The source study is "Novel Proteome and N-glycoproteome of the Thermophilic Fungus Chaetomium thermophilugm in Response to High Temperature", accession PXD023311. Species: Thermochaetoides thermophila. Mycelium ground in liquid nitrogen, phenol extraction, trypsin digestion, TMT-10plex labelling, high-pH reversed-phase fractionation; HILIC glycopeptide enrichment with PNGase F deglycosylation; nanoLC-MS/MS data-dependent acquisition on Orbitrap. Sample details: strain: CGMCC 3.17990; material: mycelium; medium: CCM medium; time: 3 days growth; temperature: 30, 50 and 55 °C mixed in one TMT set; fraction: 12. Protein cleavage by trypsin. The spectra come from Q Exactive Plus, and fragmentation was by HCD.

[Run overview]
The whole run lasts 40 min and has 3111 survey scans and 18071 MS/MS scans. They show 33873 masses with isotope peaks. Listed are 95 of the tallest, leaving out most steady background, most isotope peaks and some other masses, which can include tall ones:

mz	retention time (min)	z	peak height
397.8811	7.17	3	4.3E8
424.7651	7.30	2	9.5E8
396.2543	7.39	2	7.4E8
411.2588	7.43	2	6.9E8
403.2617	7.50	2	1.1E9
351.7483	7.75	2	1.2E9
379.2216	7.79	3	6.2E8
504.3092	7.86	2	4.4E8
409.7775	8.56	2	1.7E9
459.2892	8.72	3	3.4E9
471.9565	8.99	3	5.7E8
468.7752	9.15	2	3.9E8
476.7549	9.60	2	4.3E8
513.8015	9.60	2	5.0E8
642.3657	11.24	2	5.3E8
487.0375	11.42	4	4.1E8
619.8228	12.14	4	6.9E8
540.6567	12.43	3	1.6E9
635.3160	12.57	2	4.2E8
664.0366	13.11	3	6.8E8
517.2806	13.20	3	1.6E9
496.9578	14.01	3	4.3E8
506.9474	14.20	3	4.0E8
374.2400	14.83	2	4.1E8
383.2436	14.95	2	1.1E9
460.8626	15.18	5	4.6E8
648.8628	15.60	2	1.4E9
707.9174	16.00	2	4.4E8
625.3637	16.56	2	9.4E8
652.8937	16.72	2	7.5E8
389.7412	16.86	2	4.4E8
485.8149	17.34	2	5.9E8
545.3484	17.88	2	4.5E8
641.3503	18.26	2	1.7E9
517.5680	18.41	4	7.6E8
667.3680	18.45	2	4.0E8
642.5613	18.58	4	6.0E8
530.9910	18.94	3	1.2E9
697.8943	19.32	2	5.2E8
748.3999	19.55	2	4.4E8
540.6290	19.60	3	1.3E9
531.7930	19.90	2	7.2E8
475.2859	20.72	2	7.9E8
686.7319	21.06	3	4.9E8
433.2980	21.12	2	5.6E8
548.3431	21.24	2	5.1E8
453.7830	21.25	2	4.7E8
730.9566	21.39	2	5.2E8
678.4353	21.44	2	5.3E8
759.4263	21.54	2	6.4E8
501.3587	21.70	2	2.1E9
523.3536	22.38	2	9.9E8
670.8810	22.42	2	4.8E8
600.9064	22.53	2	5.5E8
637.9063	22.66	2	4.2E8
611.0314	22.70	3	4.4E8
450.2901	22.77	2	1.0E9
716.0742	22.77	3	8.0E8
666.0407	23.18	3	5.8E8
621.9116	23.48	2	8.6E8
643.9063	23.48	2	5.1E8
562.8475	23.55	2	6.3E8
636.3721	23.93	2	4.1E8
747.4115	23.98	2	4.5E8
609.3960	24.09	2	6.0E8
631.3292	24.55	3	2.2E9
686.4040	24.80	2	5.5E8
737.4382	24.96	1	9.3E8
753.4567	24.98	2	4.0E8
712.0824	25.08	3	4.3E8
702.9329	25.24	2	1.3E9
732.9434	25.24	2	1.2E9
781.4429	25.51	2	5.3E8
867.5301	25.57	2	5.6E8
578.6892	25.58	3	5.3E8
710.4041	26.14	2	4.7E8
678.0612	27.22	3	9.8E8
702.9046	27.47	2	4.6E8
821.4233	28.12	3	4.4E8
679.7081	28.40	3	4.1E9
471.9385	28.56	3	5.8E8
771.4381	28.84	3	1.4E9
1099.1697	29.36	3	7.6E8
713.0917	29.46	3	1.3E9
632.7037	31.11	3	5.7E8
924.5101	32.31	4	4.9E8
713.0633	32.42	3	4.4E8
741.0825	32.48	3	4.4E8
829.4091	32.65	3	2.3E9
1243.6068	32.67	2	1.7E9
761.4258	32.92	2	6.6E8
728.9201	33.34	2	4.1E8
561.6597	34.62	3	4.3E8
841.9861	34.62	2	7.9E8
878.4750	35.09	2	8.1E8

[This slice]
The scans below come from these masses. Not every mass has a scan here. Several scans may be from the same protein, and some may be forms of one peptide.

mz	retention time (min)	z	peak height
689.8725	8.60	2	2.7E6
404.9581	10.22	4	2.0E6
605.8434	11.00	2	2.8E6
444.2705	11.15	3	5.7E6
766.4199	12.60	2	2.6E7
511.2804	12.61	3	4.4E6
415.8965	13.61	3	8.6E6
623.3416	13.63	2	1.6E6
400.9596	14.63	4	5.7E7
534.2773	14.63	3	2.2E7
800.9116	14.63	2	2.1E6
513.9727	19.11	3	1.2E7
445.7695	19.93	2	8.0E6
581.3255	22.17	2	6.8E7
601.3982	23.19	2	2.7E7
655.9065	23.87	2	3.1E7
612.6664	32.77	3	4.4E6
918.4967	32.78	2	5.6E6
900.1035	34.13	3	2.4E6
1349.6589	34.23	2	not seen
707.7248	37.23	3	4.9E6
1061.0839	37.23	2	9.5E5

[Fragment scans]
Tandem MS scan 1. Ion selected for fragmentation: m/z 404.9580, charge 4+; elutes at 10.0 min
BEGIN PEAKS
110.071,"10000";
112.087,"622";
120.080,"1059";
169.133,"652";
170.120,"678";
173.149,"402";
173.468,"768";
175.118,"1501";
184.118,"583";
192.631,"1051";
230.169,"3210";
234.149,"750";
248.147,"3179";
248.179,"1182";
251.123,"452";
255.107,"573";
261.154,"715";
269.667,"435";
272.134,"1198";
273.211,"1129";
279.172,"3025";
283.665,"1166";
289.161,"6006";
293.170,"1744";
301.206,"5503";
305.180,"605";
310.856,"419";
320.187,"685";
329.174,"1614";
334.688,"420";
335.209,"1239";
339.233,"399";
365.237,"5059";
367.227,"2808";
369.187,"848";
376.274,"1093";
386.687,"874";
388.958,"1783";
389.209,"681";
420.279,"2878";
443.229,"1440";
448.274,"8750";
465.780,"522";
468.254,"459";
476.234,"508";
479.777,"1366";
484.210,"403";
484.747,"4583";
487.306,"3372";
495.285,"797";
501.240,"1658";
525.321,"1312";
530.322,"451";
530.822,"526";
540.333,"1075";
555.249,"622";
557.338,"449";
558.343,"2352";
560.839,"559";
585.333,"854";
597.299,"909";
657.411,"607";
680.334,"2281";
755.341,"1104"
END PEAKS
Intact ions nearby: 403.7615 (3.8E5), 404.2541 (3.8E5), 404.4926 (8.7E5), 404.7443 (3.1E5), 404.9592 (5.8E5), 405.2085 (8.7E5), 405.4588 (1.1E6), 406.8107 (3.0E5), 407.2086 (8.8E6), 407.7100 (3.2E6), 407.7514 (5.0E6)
First choice: (+229.16)-AFHM(+15.99)LDRPDNR
Assignment confidence: confident, 99%
Also possible: -
Matched peaks: 110.071 is Imm-H, 112.087 is Imm-R-17, 120.080 is Imm-F, 175.118 is y1, 230.169 is tag ion, 251.123 is y4^2+, 272.134 is y2-17, 273.211 is a1, 289.161 is y2, 293.170 is b3^2+, 301.206 is b1, 329.174 is y5^2+, 369.187 is internal DRP, 386.687 is y6^2+, 388.958 is prec-64^4+, 389.209 is prec-64^4+ M+1, 420.279 is a2, 443.229 is y7^2+, 448.274 is b2, 484.210 is y4-17, 501.240 is y4, 557.338 is a3, 585.333 is b3, 755.341 is y6-17

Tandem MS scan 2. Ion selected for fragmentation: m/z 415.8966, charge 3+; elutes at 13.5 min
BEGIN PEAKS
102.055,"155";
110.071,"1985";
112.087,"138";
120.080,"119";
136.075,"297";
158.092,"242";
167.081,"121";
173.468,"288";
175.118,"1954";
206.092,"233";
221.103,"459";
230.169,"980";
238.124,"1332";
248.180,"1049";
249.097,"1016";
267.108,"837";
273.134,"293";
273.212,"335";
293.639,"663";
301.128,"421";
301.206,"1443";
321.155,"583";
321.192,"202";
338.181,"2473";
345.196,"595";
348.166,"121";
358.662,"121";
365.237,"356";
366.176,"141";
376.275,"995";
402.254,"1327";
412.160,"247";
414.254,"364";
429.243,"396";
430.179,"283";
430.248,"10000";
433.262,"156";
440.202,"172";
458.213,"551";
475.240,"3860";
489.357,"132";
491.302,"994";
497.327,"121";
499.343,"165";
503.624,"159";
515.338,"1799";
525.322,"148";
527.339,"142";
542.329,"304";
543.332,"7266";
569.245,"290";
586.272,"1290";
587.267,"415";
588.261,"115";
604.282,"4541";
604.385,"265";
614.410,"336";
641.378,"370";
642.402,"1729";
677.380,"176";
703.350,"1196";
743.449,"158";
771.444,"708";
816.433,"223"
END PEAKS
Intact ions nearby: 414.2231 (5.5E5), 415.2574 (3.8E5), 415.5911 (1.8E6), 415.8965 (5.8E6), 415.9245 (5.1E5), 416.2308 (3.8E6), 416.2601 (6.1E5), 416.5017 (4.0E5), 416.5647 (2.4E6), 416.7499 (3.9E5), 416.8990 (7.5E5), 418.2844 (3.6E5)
First choice: (+229.16)-AELVEHYR
Assignment confidence: confident, 99%
Also possible: -
Matched peaks: 102.055 is Imm-E, 110.071 is Imm-H, 112.087 is Imm-R-17, 136.075 is Imm-Y, 158.092 is y1-17, 175.118 is y1, 230.169 is tag ion, 238.124 is y3^2+, 249.097 is internal EH-18, 267.108 is internal EH, 273.134 is internal HY-28, 273.212 is a1, 293.639 is y4-18^2+, 301.128 is internal HY, 301.206 is b1, 321.155 is y2-17, 338.181 is y2, 348.166 is internal VEH-18, 366.176 is internal VEH, 402.254 is a2, 430.248 is b2, 458.213 is y3-17, 475.240 is y3, 515.338 is a3, 525.322 is b3-18, 543.332 is b3, 586.272 is y4-18, 604.282 is y4, 614.410 is a4, 642.402 is b4, 703.350 is y5, 743.449 is a5, 771.444 is b5, 816.433 is y6

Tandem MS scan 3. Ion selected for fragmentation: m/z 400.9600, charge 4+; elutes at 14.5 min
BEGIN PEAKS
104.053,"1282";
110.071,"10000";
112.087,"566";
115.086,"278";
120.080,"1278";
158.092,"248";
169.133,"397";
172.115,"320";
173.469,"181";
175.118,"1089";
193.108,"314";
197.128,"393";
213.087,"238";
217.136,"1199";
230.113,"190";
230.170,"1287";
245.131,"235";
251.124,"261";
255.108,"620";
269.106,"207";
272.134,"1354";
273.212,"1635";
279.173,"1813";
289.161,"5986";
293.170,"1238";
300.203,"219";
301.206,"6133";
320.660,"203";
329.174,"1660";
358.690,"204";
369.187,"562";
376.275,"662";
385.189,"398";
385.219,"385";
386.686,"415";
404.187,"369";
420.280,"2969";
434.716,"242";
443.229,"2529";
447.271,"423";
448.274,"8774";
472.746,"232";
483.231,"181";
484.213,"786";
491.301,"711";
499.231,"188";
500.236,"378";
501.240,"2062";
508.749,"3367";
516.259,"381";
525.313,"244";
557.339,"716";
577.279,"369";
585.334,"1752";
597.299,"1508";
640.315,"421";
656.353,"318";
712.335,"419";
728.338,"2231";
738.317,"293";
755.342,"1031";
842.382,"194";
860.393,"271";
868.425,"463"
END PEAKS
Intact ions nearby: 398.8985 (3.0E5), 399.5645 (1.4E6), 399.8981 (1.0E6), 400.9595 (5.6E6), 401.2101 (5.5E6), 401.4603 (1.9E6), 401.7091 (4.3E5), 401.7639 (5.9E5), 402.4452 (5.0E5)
Compared with scan 1, this peptide measures about 15.99 Da lighter. Shared peaks include scan 1's b3^2+, y1, y2, y4, y4^2+, y5^2+, y6^2+ and y7^2+.
First choice: (+229.16)-AFHMLDRPDNR
Assignment confidence: confident, 99%
Also possible: -
Matched peaks: 104.053 is Imm-M, 110.071 is Imm-H, 112.087 is Imm-R-17, 120.080 is Imm-F, 158.092 is y1-17, 175.118 is y1, 213.087 is internal PD, 217.136 is internal ML-28, 230.170 is tag ion, 245.131 is internal ML, 251.124 is y4^2+, 269.106 is internal HM, 272.134 is y2-17, 273.212 is a1, 289.161 is y2, 293.170 is b3^2+, 301.206 is b1, 320.660 is y5-17^2+, 329.174 is y5^2+, 358.690 is b4^2+, 369.187 is internal DRP, 385.189 is y9^3+, 385.219 is internal LDR, 386.686 is y6^2+, 404.187 is y3, 420.280 is a2, 434.716 is y7-17^2+, 443.229 is y7^2+, 448.274 is b2, 472.746 is b6^2+, 483.231 is y4-18, 484.213 is y4-17, 500.236 is y8-17^2+, 501.240 is y4, 508.749 is y8^2+, 516.259 is internal MLDR, 557.339 is a3, 577.279 is y9^2+, 585.334 is b3, 640.315 is y5-17, 755.342 is y6-17, 868.425 is y7-17

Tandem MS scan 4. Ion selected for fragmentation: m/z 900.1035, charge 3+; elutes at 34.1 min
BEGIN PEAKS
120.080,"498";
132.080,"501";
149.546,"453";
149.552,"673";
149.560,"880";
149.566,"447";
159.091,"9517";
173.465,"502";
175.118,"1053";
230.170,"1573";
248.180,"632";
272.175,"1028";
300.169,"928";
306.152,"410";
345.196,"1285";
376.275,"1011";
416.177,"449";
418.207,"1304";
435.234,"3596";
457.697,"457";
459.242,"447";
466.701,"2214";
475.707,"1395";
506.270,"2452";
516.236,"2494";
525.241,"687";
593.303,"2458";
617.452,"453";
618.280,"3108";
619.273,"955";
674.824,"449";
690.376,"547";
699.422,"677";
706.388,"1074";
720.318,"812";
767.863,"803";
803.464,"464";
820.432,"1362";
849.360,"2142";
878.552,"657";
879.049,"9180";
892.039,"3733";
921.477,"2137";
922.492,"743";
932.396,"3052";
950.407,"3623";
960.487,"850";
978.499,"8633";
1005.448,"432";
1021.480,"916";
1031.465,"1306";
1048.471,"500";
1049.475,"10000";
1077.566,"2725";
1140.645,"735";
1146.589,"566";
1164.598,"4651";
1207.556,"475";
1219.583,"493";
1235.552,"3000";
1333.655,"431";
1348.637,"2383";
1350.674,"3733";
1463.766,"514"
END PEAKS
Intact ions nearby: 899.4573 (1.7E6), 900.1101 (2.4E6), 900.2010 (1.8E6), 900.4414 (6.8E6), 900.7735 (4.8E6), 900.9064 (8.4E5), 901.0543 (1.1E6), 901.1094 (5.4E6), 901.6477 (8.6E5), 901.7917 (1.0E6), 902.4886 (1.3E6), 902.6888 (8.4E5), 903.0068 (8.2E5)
First choice: (+229.16)-N(+0.98)NC(+57.02)TETVWLWSVGTNISAPYR
Assignment confidence: fairly confident, 95%
Also possible: -
Matched peaks: 159.091 is Imm-W, 175.118 is y1, 230.170 is tag ion, 272.175 is internal WL-28, 300.169 is internal WL, 345.196 is b1, 418.207 is y3-17, 435.234 is y3, 459.242 is b2, 506.270 is y4, 593.303 is y5, 619.273 is b3, 706.388 is y6, 720.318 is b4, 820.432 is y7, 849.360 is b5, 921.477 is y8, 932.396 is b6-18, 950.407 is b6, 960.487 is y9-18, 978.499 is y9, 1021.480 is a7, 1031.465 is b7-18, 1049.475 is b7, 1077.566 is y10, 1146.589 is y11-18, 1164.598 is y11, 1207.556 is a8, 1235.552 is b8, 1333.655 is y12-17, 1348.637 is b9, 1350.674 is y12, 1463.766 is y13

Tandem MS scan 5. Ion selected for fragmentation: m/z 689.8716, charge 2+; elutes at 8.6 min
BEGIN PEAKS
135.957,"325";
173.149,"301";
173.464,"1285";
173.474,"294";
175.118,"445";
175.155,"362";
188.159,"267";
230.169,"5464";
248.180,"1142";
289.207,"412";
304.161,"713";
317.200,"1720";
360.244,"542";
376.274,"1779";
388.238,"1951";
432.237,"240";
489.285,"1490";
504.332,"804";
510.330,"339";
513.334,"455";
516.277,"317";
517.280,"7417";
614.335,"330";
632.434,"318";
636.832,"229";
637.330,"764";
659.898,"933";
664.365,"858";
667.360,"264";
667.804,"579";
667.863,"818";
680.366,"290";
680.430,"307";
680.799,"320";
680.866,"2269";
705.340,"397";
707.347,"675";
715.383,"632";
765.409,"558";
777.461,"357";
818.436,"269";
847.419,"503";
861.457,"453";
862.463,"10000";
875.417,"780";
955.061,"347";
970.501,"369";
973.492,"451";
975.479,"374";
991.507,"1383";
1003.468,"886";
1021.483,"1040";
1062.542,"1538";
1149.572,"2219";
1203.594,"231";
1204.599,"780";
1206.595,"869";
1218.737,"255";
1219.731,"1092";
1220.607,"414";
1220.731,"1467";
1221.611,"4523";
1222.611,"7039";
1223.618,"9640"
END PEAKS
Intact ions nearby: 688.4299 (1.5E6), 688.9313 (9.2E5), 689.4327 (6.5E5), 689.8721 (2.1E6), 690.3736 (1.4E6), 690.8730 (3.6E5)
First choice: (+229.16)-SAEPTC(+57.02)QK(+229.16)
Assignment confidence: confident, 99%
Also possible: -
Matched peaks: 230.169 is tag ion, 289.207 is a1, 317.200 is b1, 360.244 is a2, 376.274 is y1, 388.238 is b2, 489.285 is a3, 504.332 is y2, 517.280 is b3, 614.335 is b4, 664.365 is y3, 680.866 is prec-18^2+, 715.383 is b5, 765.409 is y4, 847.419 is a6, 862.463 is y5, 875.417 is b6, 973.492 is y6-18, 975.479 is a7, 991.507 is y6, 1003.468 is b7, 1062.542 is y7

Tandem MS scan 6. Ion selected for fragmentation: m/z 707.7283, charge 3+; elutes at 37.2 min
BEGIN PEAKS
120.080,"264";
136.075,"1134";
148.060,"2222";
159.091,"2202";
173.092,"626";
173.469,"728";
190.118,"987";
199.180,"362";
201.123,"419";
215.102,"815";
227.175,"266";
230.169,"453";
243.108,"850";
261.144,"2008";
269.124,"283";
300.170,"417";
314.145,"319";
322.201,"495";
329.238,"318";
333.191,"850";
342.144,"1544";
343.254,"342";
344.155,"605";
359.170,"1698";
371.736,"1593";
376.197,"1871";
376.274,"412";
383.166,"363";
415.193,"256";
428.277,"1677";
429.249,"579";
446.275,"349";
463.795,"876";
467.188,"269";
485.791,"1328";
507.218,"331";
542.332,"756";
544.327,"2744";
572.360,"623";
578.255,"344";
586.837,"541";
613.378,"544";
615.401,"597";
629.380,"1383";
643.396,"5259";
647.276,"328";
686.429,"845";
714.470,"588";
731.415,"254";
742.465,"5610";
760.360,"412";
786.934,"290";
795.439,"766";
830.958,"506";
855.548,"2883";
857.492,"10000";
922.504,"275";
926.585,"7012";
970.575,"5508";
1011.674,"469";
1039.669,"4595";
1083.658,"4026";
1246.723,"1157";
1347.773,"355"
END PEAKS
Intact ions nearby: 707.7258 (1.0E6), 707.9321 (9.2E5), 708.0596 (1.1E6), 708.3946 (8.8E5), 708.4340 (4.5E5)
First choice: (+229.16)-LSNVVDLLYTNQASLLE
Assignment confidence: fairly confident, 90%
Also possible: -
Matched peaks: 136.075 is Imm-Y, 148.060 is y1, 199.180 is internal LL-28, 201.123 is internal SL, 215.102 is internal VD, 227.175 is internal LL, 230.169 is tag ion, 243.108 is internal NQ, 261.144 is y2, 314.145 is internal NQA, 343.254 is b1, 344.155 is internal TNQ, 415.193 is internal TNQA, 507.218 is internal YTNQ, 544.327 is b3, 615.401 is a4, 643.396 is b4, 714.470 is a5, 742.465 is b5, 857.492 is b6, 970.575 is b7, 1083.658 is b8, 1246.723 is b9, 1347.773 is b10

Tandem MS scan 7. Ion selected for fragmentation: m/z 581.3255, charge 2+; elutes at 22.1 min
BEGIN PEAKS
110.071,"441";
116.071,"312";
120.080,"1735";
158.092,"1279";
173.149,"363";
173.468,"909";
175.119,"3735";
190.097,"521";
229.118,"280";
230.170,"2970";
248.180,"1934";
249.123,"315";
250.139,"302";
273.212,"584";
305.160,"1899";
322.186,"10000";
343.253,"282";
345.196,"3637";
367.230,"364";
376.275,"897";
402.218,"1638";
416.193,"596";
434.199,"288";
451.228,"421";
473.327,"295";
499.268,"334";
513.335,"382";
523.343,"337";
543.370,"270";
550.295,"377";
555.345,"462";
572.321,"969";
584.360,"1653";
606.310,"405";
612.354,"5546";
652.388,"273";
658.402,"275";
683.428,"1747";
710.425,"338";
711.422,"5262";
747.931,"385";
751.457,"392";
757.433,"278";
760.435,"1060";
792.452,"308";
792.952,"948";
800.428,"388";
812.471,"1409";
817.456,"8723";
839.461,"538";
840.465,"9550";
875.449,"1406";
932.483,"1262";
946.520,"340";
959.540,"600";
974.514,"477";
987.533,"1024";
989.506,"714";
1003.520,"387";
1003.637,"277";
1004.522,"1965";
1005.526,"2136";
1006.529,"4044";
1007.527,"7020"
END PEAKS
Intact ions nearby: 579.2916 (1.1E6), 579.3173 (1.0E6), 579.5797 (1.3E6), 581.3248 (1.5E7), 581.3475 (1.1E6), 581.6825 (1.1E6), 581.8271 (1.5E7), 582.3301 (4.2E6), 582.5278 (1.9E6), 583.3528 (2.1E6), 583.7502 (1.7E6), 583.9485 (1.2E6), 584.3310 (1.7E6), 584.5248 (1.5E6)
First choice: (+229.16)-DGPLVEFR
Assignment confidence: confident, 99%
Also possible: -
Matched peaks: 120.080 is Imm-F, 158.092 is y1-17, 175.119 is y1, 229.118 is internal VE, 230.170 is tag ion, 305.160 is y2-17, 322.186 is y2, 345.196 is b1, 402.218 is b2, 434.199 is y3-17, 451.228 is y3, 499.268 is b3, 550.295 is y4, 572.321 is prec-18^2+, 584.360 is a4, 612.354 is b4, 683.428 is a5, 711.422 is b5, 760.435 is y6, 800.428 is y7-17, 812.471 is a6, 817.456 is y7, 840.465 is b6, 959.540 is a7, 987.533 is b7

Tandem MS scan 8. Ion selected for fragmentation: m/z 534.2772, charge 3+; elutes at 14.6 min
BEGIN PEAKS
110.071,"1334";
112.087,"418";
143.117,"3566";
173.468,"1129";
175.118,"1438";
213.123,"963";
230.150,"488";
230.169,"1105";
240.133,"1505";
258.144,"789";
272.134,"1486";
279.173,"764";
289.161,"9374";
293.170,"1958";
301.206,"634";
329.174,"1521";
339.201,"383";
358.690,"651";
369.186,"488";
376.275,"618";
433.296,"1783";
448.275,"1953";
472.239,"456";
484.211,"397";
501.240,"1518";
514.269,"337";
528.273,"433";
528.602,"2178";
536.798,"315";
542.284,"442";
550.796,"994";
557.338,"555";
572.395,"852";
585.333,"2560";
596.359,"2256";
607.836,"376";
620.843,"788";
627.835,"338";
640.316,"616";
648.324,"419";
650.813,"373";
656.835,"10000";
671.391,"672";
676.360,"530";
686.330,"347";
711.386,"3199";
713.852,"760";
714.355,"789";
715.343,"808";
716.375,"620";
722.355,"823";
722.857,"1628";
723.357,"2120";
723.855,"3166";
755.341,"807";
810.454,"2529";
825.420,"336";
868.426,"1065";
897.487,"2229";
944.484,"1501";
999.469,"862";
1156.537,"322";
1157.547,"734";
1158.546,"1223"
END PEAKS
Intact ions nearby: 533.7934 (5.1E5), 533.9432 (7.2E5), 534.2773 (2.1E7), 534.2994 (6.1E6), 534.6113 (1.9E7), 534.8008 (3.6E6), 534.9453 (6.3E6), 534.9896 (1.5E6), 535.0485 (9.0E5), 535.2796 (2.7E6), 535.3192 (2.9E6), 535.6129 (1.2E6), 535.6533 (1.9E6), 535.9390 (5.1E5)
Same neutral mass as scan 3, at another charge and at about the same time. The peaks in common include scan 3's b2, b3, b3^2+, b4^2+, y1, y2, y4 and y5^2+.
First choice: (+229.16)-AFHMLDRPDNR
Assignment confidence: confident, 99%
Also possible: -
Matched peaks: 110.071 is Imm-H, 112.087 is Imm-R-17, 175.118 is y1, 230.169 is tag ion, 272.134 is y2-17, 289.161 is y2, 293.170 is b3^2+, 301.206 is b1, 329.174 is y5^2+, 358.690 is b4^2+, 369.186 is internal DRP, 448.275 is b2, 484.211 is y4-17, 501.240 is y4, 528.273 is prec-18^3+, 528.602 is prec-17^3+, 542.284 is b7-17^2+, 550.796 is b7^2+, 557.338 is a3, 585.333 is b3, 640.316 is y5-17, 648.324 is b9-17^2+, 650.813 is y10^2+, 656.835 is b9^2+, 713.852 is b10^2+, 714.355 is b10^2+ M+1, 716.375 is b4, 755.341 is y6-17, 868.426 is y7-17, 944.484 is b6, 999.469 is y8-17

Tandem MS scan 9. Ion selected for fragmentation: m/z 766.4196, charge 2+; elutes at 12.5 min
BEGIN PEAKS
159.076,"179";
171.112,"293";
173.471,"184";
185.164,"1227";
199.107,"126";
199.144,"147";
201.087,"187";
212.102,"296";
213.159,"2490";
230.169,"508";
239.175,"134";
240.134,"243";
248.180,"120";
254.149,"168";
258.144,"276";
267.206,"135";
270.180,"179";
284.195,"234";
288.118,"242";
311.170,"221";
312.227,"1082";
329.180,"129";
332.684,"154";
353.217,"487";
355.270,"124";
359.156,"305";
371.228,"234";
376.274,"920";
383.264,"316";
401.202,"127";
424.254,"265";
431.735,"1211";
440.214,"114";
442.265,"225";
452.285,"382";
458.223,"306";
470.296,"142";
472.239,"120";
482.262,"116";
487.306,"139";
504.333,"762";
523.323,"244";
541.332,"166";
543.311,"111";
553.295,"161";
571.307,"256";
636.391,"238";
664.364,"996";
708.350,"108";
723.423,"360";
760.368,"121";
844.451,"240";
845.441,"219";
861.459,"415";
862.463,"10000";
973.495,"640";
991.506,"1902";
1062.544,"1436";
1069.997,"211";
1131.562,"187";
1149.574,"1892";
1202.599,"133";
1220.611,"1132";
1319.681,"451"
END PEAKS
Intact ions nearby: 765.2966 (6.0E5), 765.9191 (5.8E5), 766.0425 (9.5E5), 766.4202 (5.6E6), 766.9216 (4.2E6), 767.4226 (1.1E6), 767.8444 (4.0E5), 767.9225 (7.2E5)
Compared with scan 5, this peptide measures about 153.10 Da heavier. Recurring here: that scan's y1, y2, y3, y5, y6 and y7. Moved by the same mass: that scan's b1 to 470.296 (b5 here), b2 to 541.332 (b6 here).
First choice: LVVASAEPTC(+57.02)QK(+229.16)
Assignment confidence: confident, 99%
Also possible: -
Matched peaks: 159.076 is internal AS, 171.112 is internal VA, 185.164 is a2, 199.107 is internal PT, 199.144 is internal VV, 201.087 is internal AE, 213.159 is b2, 230.169 is tag ion, 240.134 is internal VAS-18, 258.144 is internal VAS, 270.180 is internal VVA, 288.118 is internal SAE, 312.227 is b3, 329.180 is internal VASA, 355.270 is a4, 359.156 is internal ASAE, 376.274 is y1, 383.264 is b4, 452.285 is b5-18, 470.296 is b5, 487.306 is y2-17, 504.333 is y2, 523.323 is b6-18, 541.332 is b6, 664.364 is y3, 844.451 is y5-18, 845.441 is y5-17, 862.463 is y5, 973.495 is y6-18, 991.506 is y6, 1062.544 is y7, 1131.562 is y8-18, 1149.574 is y8, 1202.599 is y9-18, 1220.611 is y9, 1319.681 is y10

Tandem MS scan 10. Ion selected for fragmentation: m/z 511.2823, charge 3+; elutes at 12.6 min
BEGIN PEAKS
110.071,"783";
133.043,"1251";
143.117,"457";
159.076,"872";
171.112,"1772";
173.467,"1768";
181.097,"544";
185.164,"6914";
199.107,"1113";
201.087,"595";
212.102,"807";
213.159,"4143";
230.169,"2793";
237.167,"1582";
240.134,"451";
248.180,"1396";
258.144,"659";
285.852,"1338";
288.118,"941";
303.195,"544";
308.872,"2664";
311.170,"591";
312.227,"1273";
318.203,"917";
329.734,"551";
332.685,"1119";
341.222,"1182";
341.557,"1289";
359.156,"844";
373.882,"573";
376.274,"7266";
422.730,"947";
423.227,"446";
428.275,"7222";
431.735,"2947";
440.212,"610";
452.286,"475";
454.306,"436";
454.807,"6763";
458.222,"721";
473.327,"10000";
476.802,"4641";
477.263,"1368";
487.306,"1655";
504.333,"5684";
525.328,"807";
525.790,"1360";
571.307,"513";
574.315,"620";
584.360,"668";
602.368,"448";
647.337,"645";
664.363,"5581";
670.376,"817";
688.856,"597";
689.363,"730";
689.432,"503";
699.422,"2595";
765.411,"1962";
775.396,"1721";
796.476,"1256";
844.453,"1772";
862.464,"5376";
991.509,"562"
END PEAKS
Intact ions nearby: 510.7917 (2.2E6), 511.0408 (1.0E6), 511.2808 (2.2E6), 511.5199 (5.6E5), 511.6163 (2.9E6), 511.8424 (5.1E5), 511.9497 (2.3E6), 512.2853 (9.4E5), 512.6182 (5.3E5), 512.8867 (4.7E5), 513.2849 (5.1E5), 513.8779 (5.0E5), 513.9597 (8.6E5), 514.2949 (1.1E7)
Same neutral mass as scan 9, at another charge and at about the same time. Shared peaks include that scan's b2, b3, y1, y2, y3, y5 and y6.
First choice: LVVASAEPTC(+57.02)QK(+229.16)
Assignment confidence: confident, 99%
Also possible: -
Matched peaks: 133.043 is Imm-C(cam), 143.117 is internal VA-28, 159.076 is internal AS, 171.112 is internal VA, 181.097 is internal PT-18, 185.164 is a2, 199.107 is internal PT, 201.087 is internal AE, 213.159 is b2, 230.169 is tag ion, 240.134 is internal VAS-18, 258.144 is internal VAS, 288.118 is internal SAE, 312.227 is b3, 332.685 is y3^2+, 359.156 is internal ASAE, 376.274 is y1, 422.730 is y5-18^2+, 423.227 is y5-17^2+, 431.735 is y5^2+, 452.286 is b5-18, 487.306 is y2-17, 504.333 is y2, 647.337 is y3-17, 664.363 is y3, 670.376 is b7, 765.411 is y4, 844.453 is y5-18, 862.464 is y5, 991.509 is y6

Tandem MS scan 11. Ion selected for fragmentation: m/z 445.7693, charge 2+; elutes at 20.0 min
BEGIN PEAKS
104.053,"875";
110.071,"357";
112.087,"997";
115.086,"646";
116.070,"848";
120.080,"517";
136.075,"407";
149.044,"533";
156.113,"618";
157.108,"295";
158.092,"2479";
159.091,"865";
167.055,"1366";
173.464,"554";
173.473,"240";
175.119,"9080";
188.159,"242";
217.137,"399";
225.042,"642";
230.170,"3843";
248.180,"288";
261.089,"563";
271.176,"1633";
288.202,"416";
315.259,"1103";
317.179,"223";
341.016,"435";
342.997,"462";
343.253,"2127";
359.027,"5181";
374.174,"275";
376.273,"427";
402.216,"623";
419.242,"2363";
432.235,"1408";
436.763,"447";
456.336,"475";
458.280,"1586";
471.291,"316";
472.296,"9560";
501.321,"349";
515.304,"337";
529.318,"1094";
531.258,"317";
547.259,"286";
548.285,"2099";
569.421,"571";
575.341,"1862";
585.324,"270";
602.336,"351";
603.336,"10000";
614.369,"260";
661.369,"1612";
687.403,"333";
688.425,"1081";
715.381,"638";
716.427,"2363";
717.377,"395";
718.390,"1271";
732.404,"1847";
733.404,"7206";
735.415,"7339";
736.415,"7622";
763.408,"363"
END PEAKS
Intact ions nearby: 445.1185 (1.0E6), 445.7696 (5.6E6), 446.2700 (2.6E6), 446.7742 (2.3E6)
First choice: unassigned

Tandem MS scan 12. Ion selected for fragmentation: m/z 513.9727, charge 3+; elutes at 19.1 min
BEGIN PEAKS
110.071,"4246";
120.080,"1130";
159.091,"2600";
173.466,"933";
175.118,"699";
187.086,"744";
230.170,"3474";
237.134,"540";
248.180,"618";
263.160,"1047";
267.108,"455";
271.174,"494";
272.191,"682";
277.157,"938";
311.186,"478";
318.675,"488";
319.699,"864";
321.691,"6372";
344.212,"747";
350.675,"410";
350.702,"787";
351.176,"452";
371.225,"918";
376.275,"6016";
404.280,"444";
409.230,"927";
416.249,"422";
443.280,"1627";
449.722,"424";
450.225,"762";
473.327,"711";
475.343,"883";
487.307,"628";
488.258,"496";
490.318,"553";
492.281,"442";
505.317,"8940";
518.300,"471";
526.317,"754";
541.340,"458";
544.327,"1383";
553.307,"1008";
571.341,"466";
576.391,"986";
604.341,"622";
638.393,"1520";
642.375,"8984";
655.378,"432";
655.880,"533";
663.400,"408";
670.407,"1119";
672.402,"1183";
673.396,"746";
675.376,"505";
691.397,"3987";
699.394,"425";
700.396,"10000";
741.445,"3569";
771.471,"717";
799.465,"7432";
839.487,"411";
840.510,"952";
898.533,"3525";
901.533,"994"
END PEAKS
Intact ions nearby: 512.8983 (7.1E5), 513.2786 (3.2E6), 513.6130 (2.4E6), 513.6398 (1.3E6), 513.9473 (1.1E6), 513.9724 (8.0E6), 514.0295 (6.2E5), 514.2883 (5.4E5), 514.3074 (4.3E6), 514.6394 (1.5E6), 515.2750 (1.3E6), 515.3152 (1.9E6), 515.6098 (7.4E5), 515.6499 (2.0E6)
First choice: (+229.16)-NVAWVVHEK(+229.16)
Assignment confidence: confident, 99%
Also possible: -
Matched peaks: 110.071 is Imm-H, 159.091 is Imm-W, 230.170 is tag ion, 237.134 is internal VH, 267.108 is internal HE, 321.691 is y3^2+, 344.212 is b1, 371.225 is y4^2+, 376.275 is y1, 443.280 is b2, 487.307 is y2-18, 505.317 is y2, 518.300 is b7^2+, 642.375 is y3, 672.402 is a4, 700.396 is b4, 741.445 is y4, 771.471 is a5, 799.465 is b5, 840.510 is y5, 898.533 is b6

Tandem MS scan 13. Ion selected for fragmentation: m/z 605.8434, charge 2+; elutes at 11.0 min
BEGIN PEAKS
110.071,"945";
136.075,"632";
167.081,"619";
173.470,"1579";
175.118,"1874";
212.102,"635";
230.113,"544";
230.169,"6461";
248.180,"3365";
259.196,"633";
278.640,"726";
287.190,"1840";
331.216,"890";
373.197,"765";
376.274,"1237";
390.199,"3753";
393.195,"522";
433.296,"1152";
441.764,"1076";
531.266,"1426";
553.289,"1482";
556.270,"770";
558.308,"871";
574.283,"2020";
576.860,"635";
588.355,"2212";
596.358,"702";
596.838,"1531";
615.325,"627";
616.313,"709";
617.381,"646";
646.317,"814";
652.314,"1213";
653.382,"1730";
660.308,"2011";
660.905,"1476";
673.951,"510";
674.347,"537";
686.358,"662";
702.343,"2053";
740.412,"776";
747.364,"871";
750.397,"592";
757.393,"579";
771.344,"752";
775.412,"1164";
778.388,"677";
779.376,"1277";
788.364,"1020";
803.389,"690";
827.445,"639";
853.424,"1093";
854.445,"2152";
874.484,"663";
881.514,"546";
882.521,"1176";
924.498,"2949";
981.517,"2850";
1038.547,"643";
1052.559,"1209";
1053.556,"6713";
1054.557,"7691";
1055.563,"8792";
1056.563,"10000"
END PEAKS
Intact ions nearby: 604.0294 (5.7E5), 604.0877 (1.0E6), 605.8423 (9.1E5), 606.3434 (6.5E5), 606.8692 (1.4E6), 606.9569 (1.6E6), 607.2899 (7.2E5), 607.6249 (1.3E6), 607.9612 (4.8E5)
First choice: (+229.16)-GPSSGYGK(+229.16)
Assignment confidence: fairly confident, 90%
Also possible: -
Matched peaks: 136.075 is Imm-Y, 230.169 is tag ion, 259.196 is a1, 287.190 is b1, 376.274 is y1, 433.296 is y2, 558.308 is b4, 596.358 is y3, 596.838 is prec-18^2+, 615.325 is b5, 653.382 is y4, 740.412 is y5, 750.397 is a6, 778.388 is b6, 827.445 is y6, 924.498 is y7

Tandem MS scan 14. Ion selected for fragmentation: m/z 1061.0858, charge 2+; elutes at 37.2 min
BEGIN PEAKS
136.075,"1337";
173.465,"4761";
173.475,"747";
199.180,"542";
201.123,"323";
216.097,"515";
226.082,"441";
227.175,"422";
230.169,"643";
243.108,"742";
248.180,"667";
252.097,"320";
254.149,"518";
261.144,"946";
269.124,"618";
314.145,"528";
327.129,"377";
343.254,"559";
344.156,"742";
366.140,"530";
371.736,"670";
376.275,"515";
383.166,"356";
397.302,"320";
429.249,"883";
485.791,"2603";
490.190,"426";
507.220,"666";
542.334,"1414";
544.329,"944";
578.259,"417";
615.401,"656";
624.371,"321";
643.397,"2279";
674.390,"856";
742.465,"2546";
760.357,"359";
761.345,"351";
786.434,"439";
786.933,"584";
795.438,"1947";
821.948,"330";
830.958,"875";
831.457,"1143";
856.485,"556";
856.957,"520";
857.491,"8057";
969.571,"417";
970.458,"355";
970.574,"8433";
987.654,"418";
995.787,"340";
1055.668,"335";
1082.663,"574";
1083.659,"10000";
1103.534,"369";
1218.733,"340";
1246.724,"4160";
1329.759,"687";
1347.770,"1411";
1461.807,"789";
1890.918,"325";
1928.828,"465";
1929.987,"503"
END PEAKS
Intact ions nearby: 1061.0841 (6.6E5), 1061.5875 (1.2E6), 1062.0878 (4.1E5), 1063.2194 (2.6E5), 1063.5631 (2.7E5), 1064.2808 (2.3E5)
Same neutral mass as scan 6, in a different charge state and at about the same time. The peaks in common include scan 6's b4, b5, b6, b7, b8, b9, b10 and y2.
First choice: (+229.16)-LSNVVDLLYTNQASLLE
Assignment confidence: confident, 99%
Also possible: -
Matched peaks: 136.075 is Imm-Y, 199.180 is internal LL-28, 201.123 is internal SL, 216.097 is internal TN, 227.175 is internal LL, 230.169 is tag ion, 243.108 is internal NQ, 261.144 is y2, 314.145 is internal NQA, 343.254 is b1, 344.156 is internal TNQ, 507.220 is internal YTNQ, 544.329 is b3, 615.401 is a4, 643.397 is b4, 742.465 is b5, 857.491 is b6, 970.574 is b7, 1055.668 is a8, 1083.659 is b8, 1218.733 is a9, 1246.724 is b9, 1329.759 is b10-18, 1347.770 is b10, 1461.807 is b11

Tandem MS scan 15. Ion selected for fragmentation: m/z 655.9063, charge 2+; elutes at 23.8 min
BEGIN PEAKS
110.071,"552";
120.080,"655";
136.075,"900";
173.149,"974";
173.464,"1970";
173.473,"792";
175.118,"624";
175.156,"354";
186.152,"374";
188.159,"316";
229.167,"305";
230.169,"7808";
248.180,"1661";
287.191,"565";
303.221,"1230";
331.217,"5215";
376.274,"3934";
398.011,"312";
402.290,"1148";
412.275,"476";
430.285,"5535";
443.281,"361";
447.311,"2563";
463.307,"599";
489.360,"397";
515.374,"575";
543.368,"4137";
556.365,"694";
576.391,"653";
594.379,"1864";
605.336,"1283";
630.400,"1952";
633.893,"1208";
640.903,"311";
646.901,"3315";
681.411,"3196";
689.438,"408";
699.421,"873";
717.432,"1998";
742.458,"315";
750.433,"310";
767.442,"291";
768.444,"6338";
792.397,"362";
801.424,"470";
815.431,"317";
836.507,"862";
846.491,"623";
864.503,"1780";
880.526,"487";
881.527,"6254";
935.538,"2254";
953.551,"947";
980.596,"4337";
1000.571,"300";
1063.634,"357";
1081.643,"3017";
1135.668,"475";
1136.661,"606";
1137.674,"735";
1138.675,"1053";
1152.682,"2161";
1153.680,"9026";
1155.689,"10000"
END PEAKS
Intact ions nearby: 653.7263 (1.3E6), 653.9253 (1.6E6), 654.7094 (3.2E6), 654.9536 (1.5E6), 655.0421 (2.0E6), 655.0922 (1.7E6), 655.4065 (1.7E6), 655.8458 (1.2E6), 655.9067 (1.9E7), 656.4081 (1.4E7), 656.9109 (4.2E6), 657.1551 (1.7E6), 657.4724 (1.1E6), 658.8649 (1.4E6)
First choice: (+229.16)-TVLSSFAK(+229.16)
Assignment confidence: confident, 99%
Also possible: -
Matched peaks: 120.080 is Imm-F, 230.169 is tag ion, 303.221 is a1, 331.217 is b1, 376.274 is y1, 402.290 is a2, 412.275 is b2-18, 430.285 is b2, 447.311 is y2, 515.374 is a3, 543.368 is b3, 594.379 is y3, 630.400 is b4, 646.901 is prec-18^2+, 681.411 is y4, 689.438 is a5, 699.421 is b5-18, 717.432 is b5, 750.433 is y5-18, 768.444 is y5, 836.507 is a6, 846.491 is b6-18, 864.503 is b6, 881.527 is y6, 935.538 is b7, 980.596 is y7

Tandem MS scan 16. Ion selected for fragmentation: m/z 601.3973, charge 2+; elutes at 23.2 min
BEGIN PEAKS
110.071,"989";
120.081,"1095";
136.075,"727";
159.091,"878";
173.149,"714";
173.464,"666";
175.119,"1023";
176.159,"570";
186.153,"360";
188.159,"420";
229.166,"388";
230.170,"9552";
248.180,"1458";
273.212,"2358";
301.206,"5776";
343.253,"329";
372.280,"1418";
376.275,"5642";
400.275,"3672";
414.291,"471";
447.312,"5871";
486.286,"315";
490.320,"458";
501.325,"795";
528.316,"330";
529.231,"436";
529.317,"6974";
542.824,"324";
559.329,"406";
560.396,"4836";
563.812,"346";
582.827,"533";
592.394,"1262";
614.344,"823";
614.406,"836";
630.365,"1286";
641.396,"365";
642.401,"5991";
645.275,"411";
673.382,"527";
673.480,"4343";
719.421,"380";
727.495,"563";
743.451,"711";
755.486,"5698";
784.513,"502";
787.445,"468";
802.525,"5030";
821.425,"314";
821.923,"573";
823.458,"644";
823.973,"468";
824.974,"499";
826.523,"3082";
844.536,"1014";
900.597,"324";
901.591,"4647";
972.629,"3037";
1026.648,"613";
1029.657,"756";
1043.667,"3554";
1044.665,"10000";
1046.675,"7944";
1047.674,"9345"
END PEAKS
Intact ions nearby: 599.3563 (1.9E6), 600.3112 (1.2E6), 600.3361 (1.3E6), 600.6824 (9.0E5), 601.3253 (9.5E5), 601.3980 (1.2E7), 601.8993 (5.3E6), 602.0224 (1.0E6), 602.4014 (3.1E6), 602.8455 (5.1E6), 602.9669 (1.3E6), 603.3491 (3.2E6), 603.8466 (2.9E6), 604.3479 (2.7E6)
First choice: (+229.16)-AVELLAK(+229.16)
Assignment confidence: confident, 99%
Also possible: -
Matched peaks: 230.170 is tag ion, 273.212 is a1, 301.206 is b1, 372.280 is a2, 376.275 is y1, 400.275 is b2, 447.312 is y2, 501.325 is a3, 529.317 is b3, 560.396 is y3, 592.394 is prec-18^2+, 614.406 is a4, 642.401 is b4, 673.480 is y4, 727.495 is a5, 755.486 is b5, 784.513 is y5-18, 802.525 is y5, 826.523 is b6, 901.591 is y6

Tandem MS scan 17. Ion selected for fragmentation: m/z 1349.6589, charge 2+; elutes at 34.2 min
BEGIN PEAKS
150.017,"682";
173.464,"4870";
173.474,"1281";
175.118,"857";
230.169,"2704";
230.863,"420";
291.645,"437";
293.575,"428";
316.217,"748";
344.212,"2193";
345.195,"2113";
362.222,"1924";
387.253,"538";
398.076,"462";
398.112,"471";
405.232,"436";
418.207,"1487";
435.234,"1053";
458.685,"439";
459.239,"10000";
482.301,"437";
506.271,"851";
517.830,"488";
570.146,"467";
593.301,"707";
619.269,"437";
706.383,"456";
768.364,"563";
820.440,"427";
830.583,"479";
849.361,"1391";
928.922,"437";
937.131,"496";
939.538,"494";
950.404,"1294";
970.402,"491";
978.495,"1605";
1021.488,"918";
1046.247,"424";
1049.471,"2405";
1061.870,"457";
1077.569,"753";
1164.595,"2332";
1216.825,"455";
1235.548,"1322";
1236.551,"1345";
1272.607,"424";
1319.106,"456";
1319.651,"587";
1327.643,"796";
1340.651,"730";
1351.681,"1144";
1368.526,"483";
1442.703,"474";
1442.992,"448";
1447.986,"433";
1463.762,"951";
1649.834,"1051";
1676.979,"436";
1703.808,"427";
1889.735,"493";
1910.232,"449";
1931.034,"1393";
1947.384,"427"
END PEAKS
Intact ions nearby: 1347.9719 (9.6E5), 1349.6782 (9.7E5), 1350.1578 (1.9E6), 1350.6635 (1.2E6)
The same neutral mass as scan 4, at another charge and at about the same time. A modification may sit on another residue here, which would move the fragments between the two sites. Recurring here: that scan's y3, y4, y5, y6, y9, y10, y11 and y13.
First choice: (+229.16)-NN(+0.98)C(+57.02)TETVWLWSVGTNISAPYR
Assignment confidence: tentative, 60%
Also possible: (+229.16)-N(+0.98)NC(+57.02)TETVWLWSVGTNISAPYR (tentative, 40%)
Same sequence; the site is what is uncertain.
Matched peaks, taking the likeliest candidate: 175.118 is y1, 230.169 is tag ion, 316.217 is a1, 344.212 is b1, 418.207 is y3-17, 435.234 is y3, 459.239 is b2, 506.271 is y4, 593.301 is y5, 619.269 is b3, 706.383 is y6, 849.361 is b5, 950.404 is b6, 978.495 is y9, 1049.471 is b7, 1077.569 is y10, 1164.595 is y11, 1235.548 is b8, 1236.551 is b8 M+1, 1340.651 is prec-18^2+, 1463.762 is y13, 1649.834 is y14, 1703.808 is b12-17

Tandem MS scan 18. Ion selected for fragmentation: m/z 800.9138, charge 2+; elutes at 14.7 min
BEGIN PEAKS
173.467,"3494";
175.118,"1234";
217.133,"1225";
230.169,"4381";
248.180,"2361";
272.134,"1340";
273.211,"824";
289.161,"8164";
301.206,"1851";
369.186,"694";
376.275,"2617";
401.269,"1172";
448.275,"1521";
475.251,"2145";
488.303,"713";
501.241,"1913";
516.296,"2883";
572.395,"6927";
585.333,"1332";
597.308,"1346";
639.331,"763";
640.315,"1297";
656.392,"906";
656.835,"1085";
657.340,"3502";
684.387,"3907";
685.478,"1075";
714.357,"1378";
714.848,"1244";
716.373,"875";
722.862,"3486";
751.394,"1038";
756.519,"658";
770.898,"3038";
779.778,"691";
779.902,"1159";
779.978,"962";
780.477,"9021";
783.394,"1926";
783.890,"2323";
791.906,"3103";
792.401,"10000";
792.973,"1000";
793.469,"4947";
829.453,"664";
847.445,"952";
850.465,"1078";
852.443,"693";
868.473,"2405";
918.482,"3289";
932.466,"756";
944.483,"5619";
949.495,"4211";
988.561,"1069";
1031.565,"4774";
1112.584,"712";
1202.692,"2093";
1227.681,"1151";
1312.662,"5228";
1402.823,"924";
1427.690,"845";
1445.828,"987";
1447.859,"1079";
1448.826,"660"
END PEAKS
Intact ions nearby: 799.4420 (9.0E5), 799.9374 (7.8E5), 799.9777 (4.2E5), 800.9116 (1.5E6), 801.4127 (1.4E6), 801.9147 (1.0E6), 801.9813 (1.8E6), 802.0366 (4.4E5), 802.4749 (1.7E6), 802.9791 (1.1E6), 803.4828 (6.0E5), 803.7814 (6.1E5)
The same neutral mass as scan 3, at another charge and at about the same time. Shared peaks include that scan's b1, b2, b3, y1, y2 and y4.
First choice: (+229.16)-AFHMLDRPDNR
Assignment confidence: confident, 99%
Also possible: -
Matched peaks: 175.118 is y1, 230.169 is tag ion, 272.134 is y2-17, 273.211 is a1, 289.161 is y2, 301.206 is b1, 369.186 is internal DRP, 448.275 is b2, 501.241 is y4, 585.333 is b3, 639.331 is y5-18, 640.315 is y5-17, 656.835 is b9^2+, 657.340 is y5, 716.373 is b4, 791.906 is prec-18^2+, 792.401 is prec-17^2+, 829.453 is b5, 944.483 is b6, 1312.662 is b9

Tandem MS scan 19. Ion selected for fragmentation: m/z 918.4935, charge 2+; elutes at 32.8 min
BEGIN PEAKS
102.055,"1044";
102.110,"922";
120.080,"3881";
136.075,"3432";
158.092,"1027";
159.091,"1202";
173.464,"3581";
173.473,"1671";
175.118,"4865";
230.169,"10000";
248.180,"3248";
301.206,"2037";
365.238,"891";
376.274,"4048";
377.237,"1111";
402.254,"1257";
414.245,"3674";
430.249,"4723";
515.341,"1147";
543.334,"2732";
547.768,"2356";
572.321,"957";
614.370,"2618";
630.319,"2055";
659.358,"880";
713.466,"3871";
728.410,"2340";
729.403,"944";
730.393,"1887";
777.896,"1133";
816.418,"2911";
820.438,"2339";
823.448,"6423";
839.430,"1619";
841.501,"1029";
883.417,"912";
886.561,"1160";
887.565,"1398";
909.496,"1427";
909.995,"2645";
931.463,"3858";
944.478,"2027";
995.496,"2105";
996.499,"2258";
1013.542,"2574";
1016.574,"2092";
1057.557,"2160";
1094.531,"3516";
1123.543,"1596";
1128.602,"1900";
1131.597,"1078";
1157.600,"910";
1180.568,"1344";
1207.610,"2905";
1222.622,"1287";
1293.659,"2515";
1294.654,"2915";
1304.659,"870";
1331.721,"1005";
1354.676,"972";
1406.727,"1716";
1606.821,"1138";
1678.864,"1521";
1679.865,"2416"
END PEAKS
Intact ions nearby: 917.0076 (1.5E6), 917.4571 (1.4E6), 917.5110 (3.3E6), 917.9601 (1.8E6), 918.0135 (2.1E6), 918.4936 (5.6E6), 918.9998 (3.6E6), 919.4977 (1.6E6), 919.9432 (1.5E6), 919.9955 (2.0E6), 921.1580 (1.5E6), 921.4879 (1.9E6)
First choice: (+229.16)-AEIANLGDSGFLMLR
Assignment confidence: confident, 99%
Also possible: -
Matched peaks: 102.055 is Imm-E, 120.080 is Imm-F, 158.092 is y1-17, 175.118 is y1, 230.169 is tag ion, 301.206 is b1, 402.254 is a2, 430.249 is b2, 515.341 is a3, 543.334 is b3, 614.370 is b4, 728.410 is b5, 823.448 is y7, 841.501 is b6, 909.496 is prec-18^2+, 909.995 is prec-18^2+ M+1, 995.496 is y9, 996.499 is y9 M+1, 1013.542 is b8, 1157.600 is b10, 1222.622 is y11, 1293.659 is y12, 1294.654 is y12 M+1, 1304.659 is b11

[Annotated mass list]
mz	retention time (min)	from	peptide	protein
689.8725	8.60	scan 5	(+229.16)-SAEPTC(+57.02)QK(+229.16)	Bys1 family protein (G0S763)
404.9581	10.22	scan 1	(+229.16)-AFHM(+15.99)LDRPDNR	Uncharacterized protein (G0S382)
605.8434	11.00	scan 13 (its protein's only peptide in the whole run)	(+229.16)-GPSSGYGK(+229.16)	Large ribosomal subunit protein uL15/eL18 domain-containing protein (G0SFU6) (rests on one peptide)
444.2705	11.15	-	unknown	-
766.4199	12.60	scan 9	LVVASAEPTC(+57.02)QK(+229.16)	Bys1 family protein (G0S763)
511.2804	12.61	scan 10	LVVASAEPTC(+57.02)QK(+229.16)	Bys1 family protein (G0S763)
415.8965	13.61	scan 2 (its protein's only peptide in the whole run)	(+229.16)-AELVEHYR	Serine/threonine-protein phosphatase 2A activator (G0SAI0) (rests on one peptide)
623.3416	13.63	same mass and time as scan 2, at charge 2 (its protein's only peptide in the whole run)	(+229.16)-AELVEHYR	Serine/threonine-protein phosphatase 2A activator (G0SAI0) (rests on one peptide)
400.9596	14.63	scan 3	(+229.16)-AFHMLDRPDNR	Uncharacterized protein (G0S382)
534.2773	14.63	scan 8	(+229.16)-AFHMLDRPDNR	Uncharacterized protein (G0S382)
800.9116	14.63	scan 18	(+229.16)-AFHMLDRPDNR	Uncharacterized protein (G0S382)
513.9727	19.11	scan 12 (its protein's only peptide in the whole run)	(+229.16)-NVAWVVHEK(+229.16)	Insecticidal crystal toxin domain-containing protein (G0RZ25) (rests on one peptide)
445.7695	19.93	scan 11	unknown	-
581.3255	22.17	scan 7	(+229.16)-DGPLVEFR	Uncharacterized protein (G0S382)
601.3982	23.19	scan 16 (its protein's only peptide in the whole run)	(+229.16)-AVELLAK(+229.16)	RNA splicing factor PRP9-like protein (G0S767) (rests on one peptide)
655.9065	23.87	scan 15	(+229.16)-TVLSSFAK(+229.16)	PCI domain-containing protein (G0RY95)
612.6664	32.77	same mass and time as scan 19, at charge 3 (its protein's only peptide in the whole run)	(+229.16)-AEIANLGDSGFLMLR	Protein phosphatase (G0SF61) (rests on one peptide)
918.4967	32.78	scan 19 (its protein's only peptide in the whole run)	(+229.16)-AEIANLGDSGFLMLR	Protein phosphatase (G0SF61) (rests on one peptide)
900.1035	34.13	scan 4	(+229.16)-N(+0.98)NC(+57.02)TETVWLWSVGTNISAPYR	Bys1 family protein (G0S763)
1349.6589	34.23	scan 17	(+229.16)-NN(+0.98)C(+57.02)TETVWLWSVGTNISAPYR (site uncertain)	Bys1 family protein (G0S763)
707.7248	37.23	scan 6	(+229.16)-LSNVVDLLYTNQASLLE	PCI domain-containing protein (G0RY95)
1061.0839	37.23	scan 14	(+229.16)-LSNVVDLLYTNQASLLE	PCI domain-containing protein (G0RY95)

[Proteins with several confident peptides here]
- Scans 1, 3, 7, 8 and 18: 2 peptides of Uncharacterized protein (CTHT_0020030, G0S382, Chaetomium thermophilum). These scans cover residues 199-209 and 518-525 of its 531 residues.
- Scans 4, 5, 9, 10 and 17: 3 peptides of Bys1 family protein (CTHT_0027570, G0S763, Chaetomium thermophilum). These scans cover residues 27-47 and 114-125 of its 155 residues.
- Scans 6, 14 and 15: 2 peptides of PCI domain-containing protein (CTHT_0005900, G0RY95, Chaetomium thermophilum). These scans cover residues 75-82 and 407-423 of its 423 residues.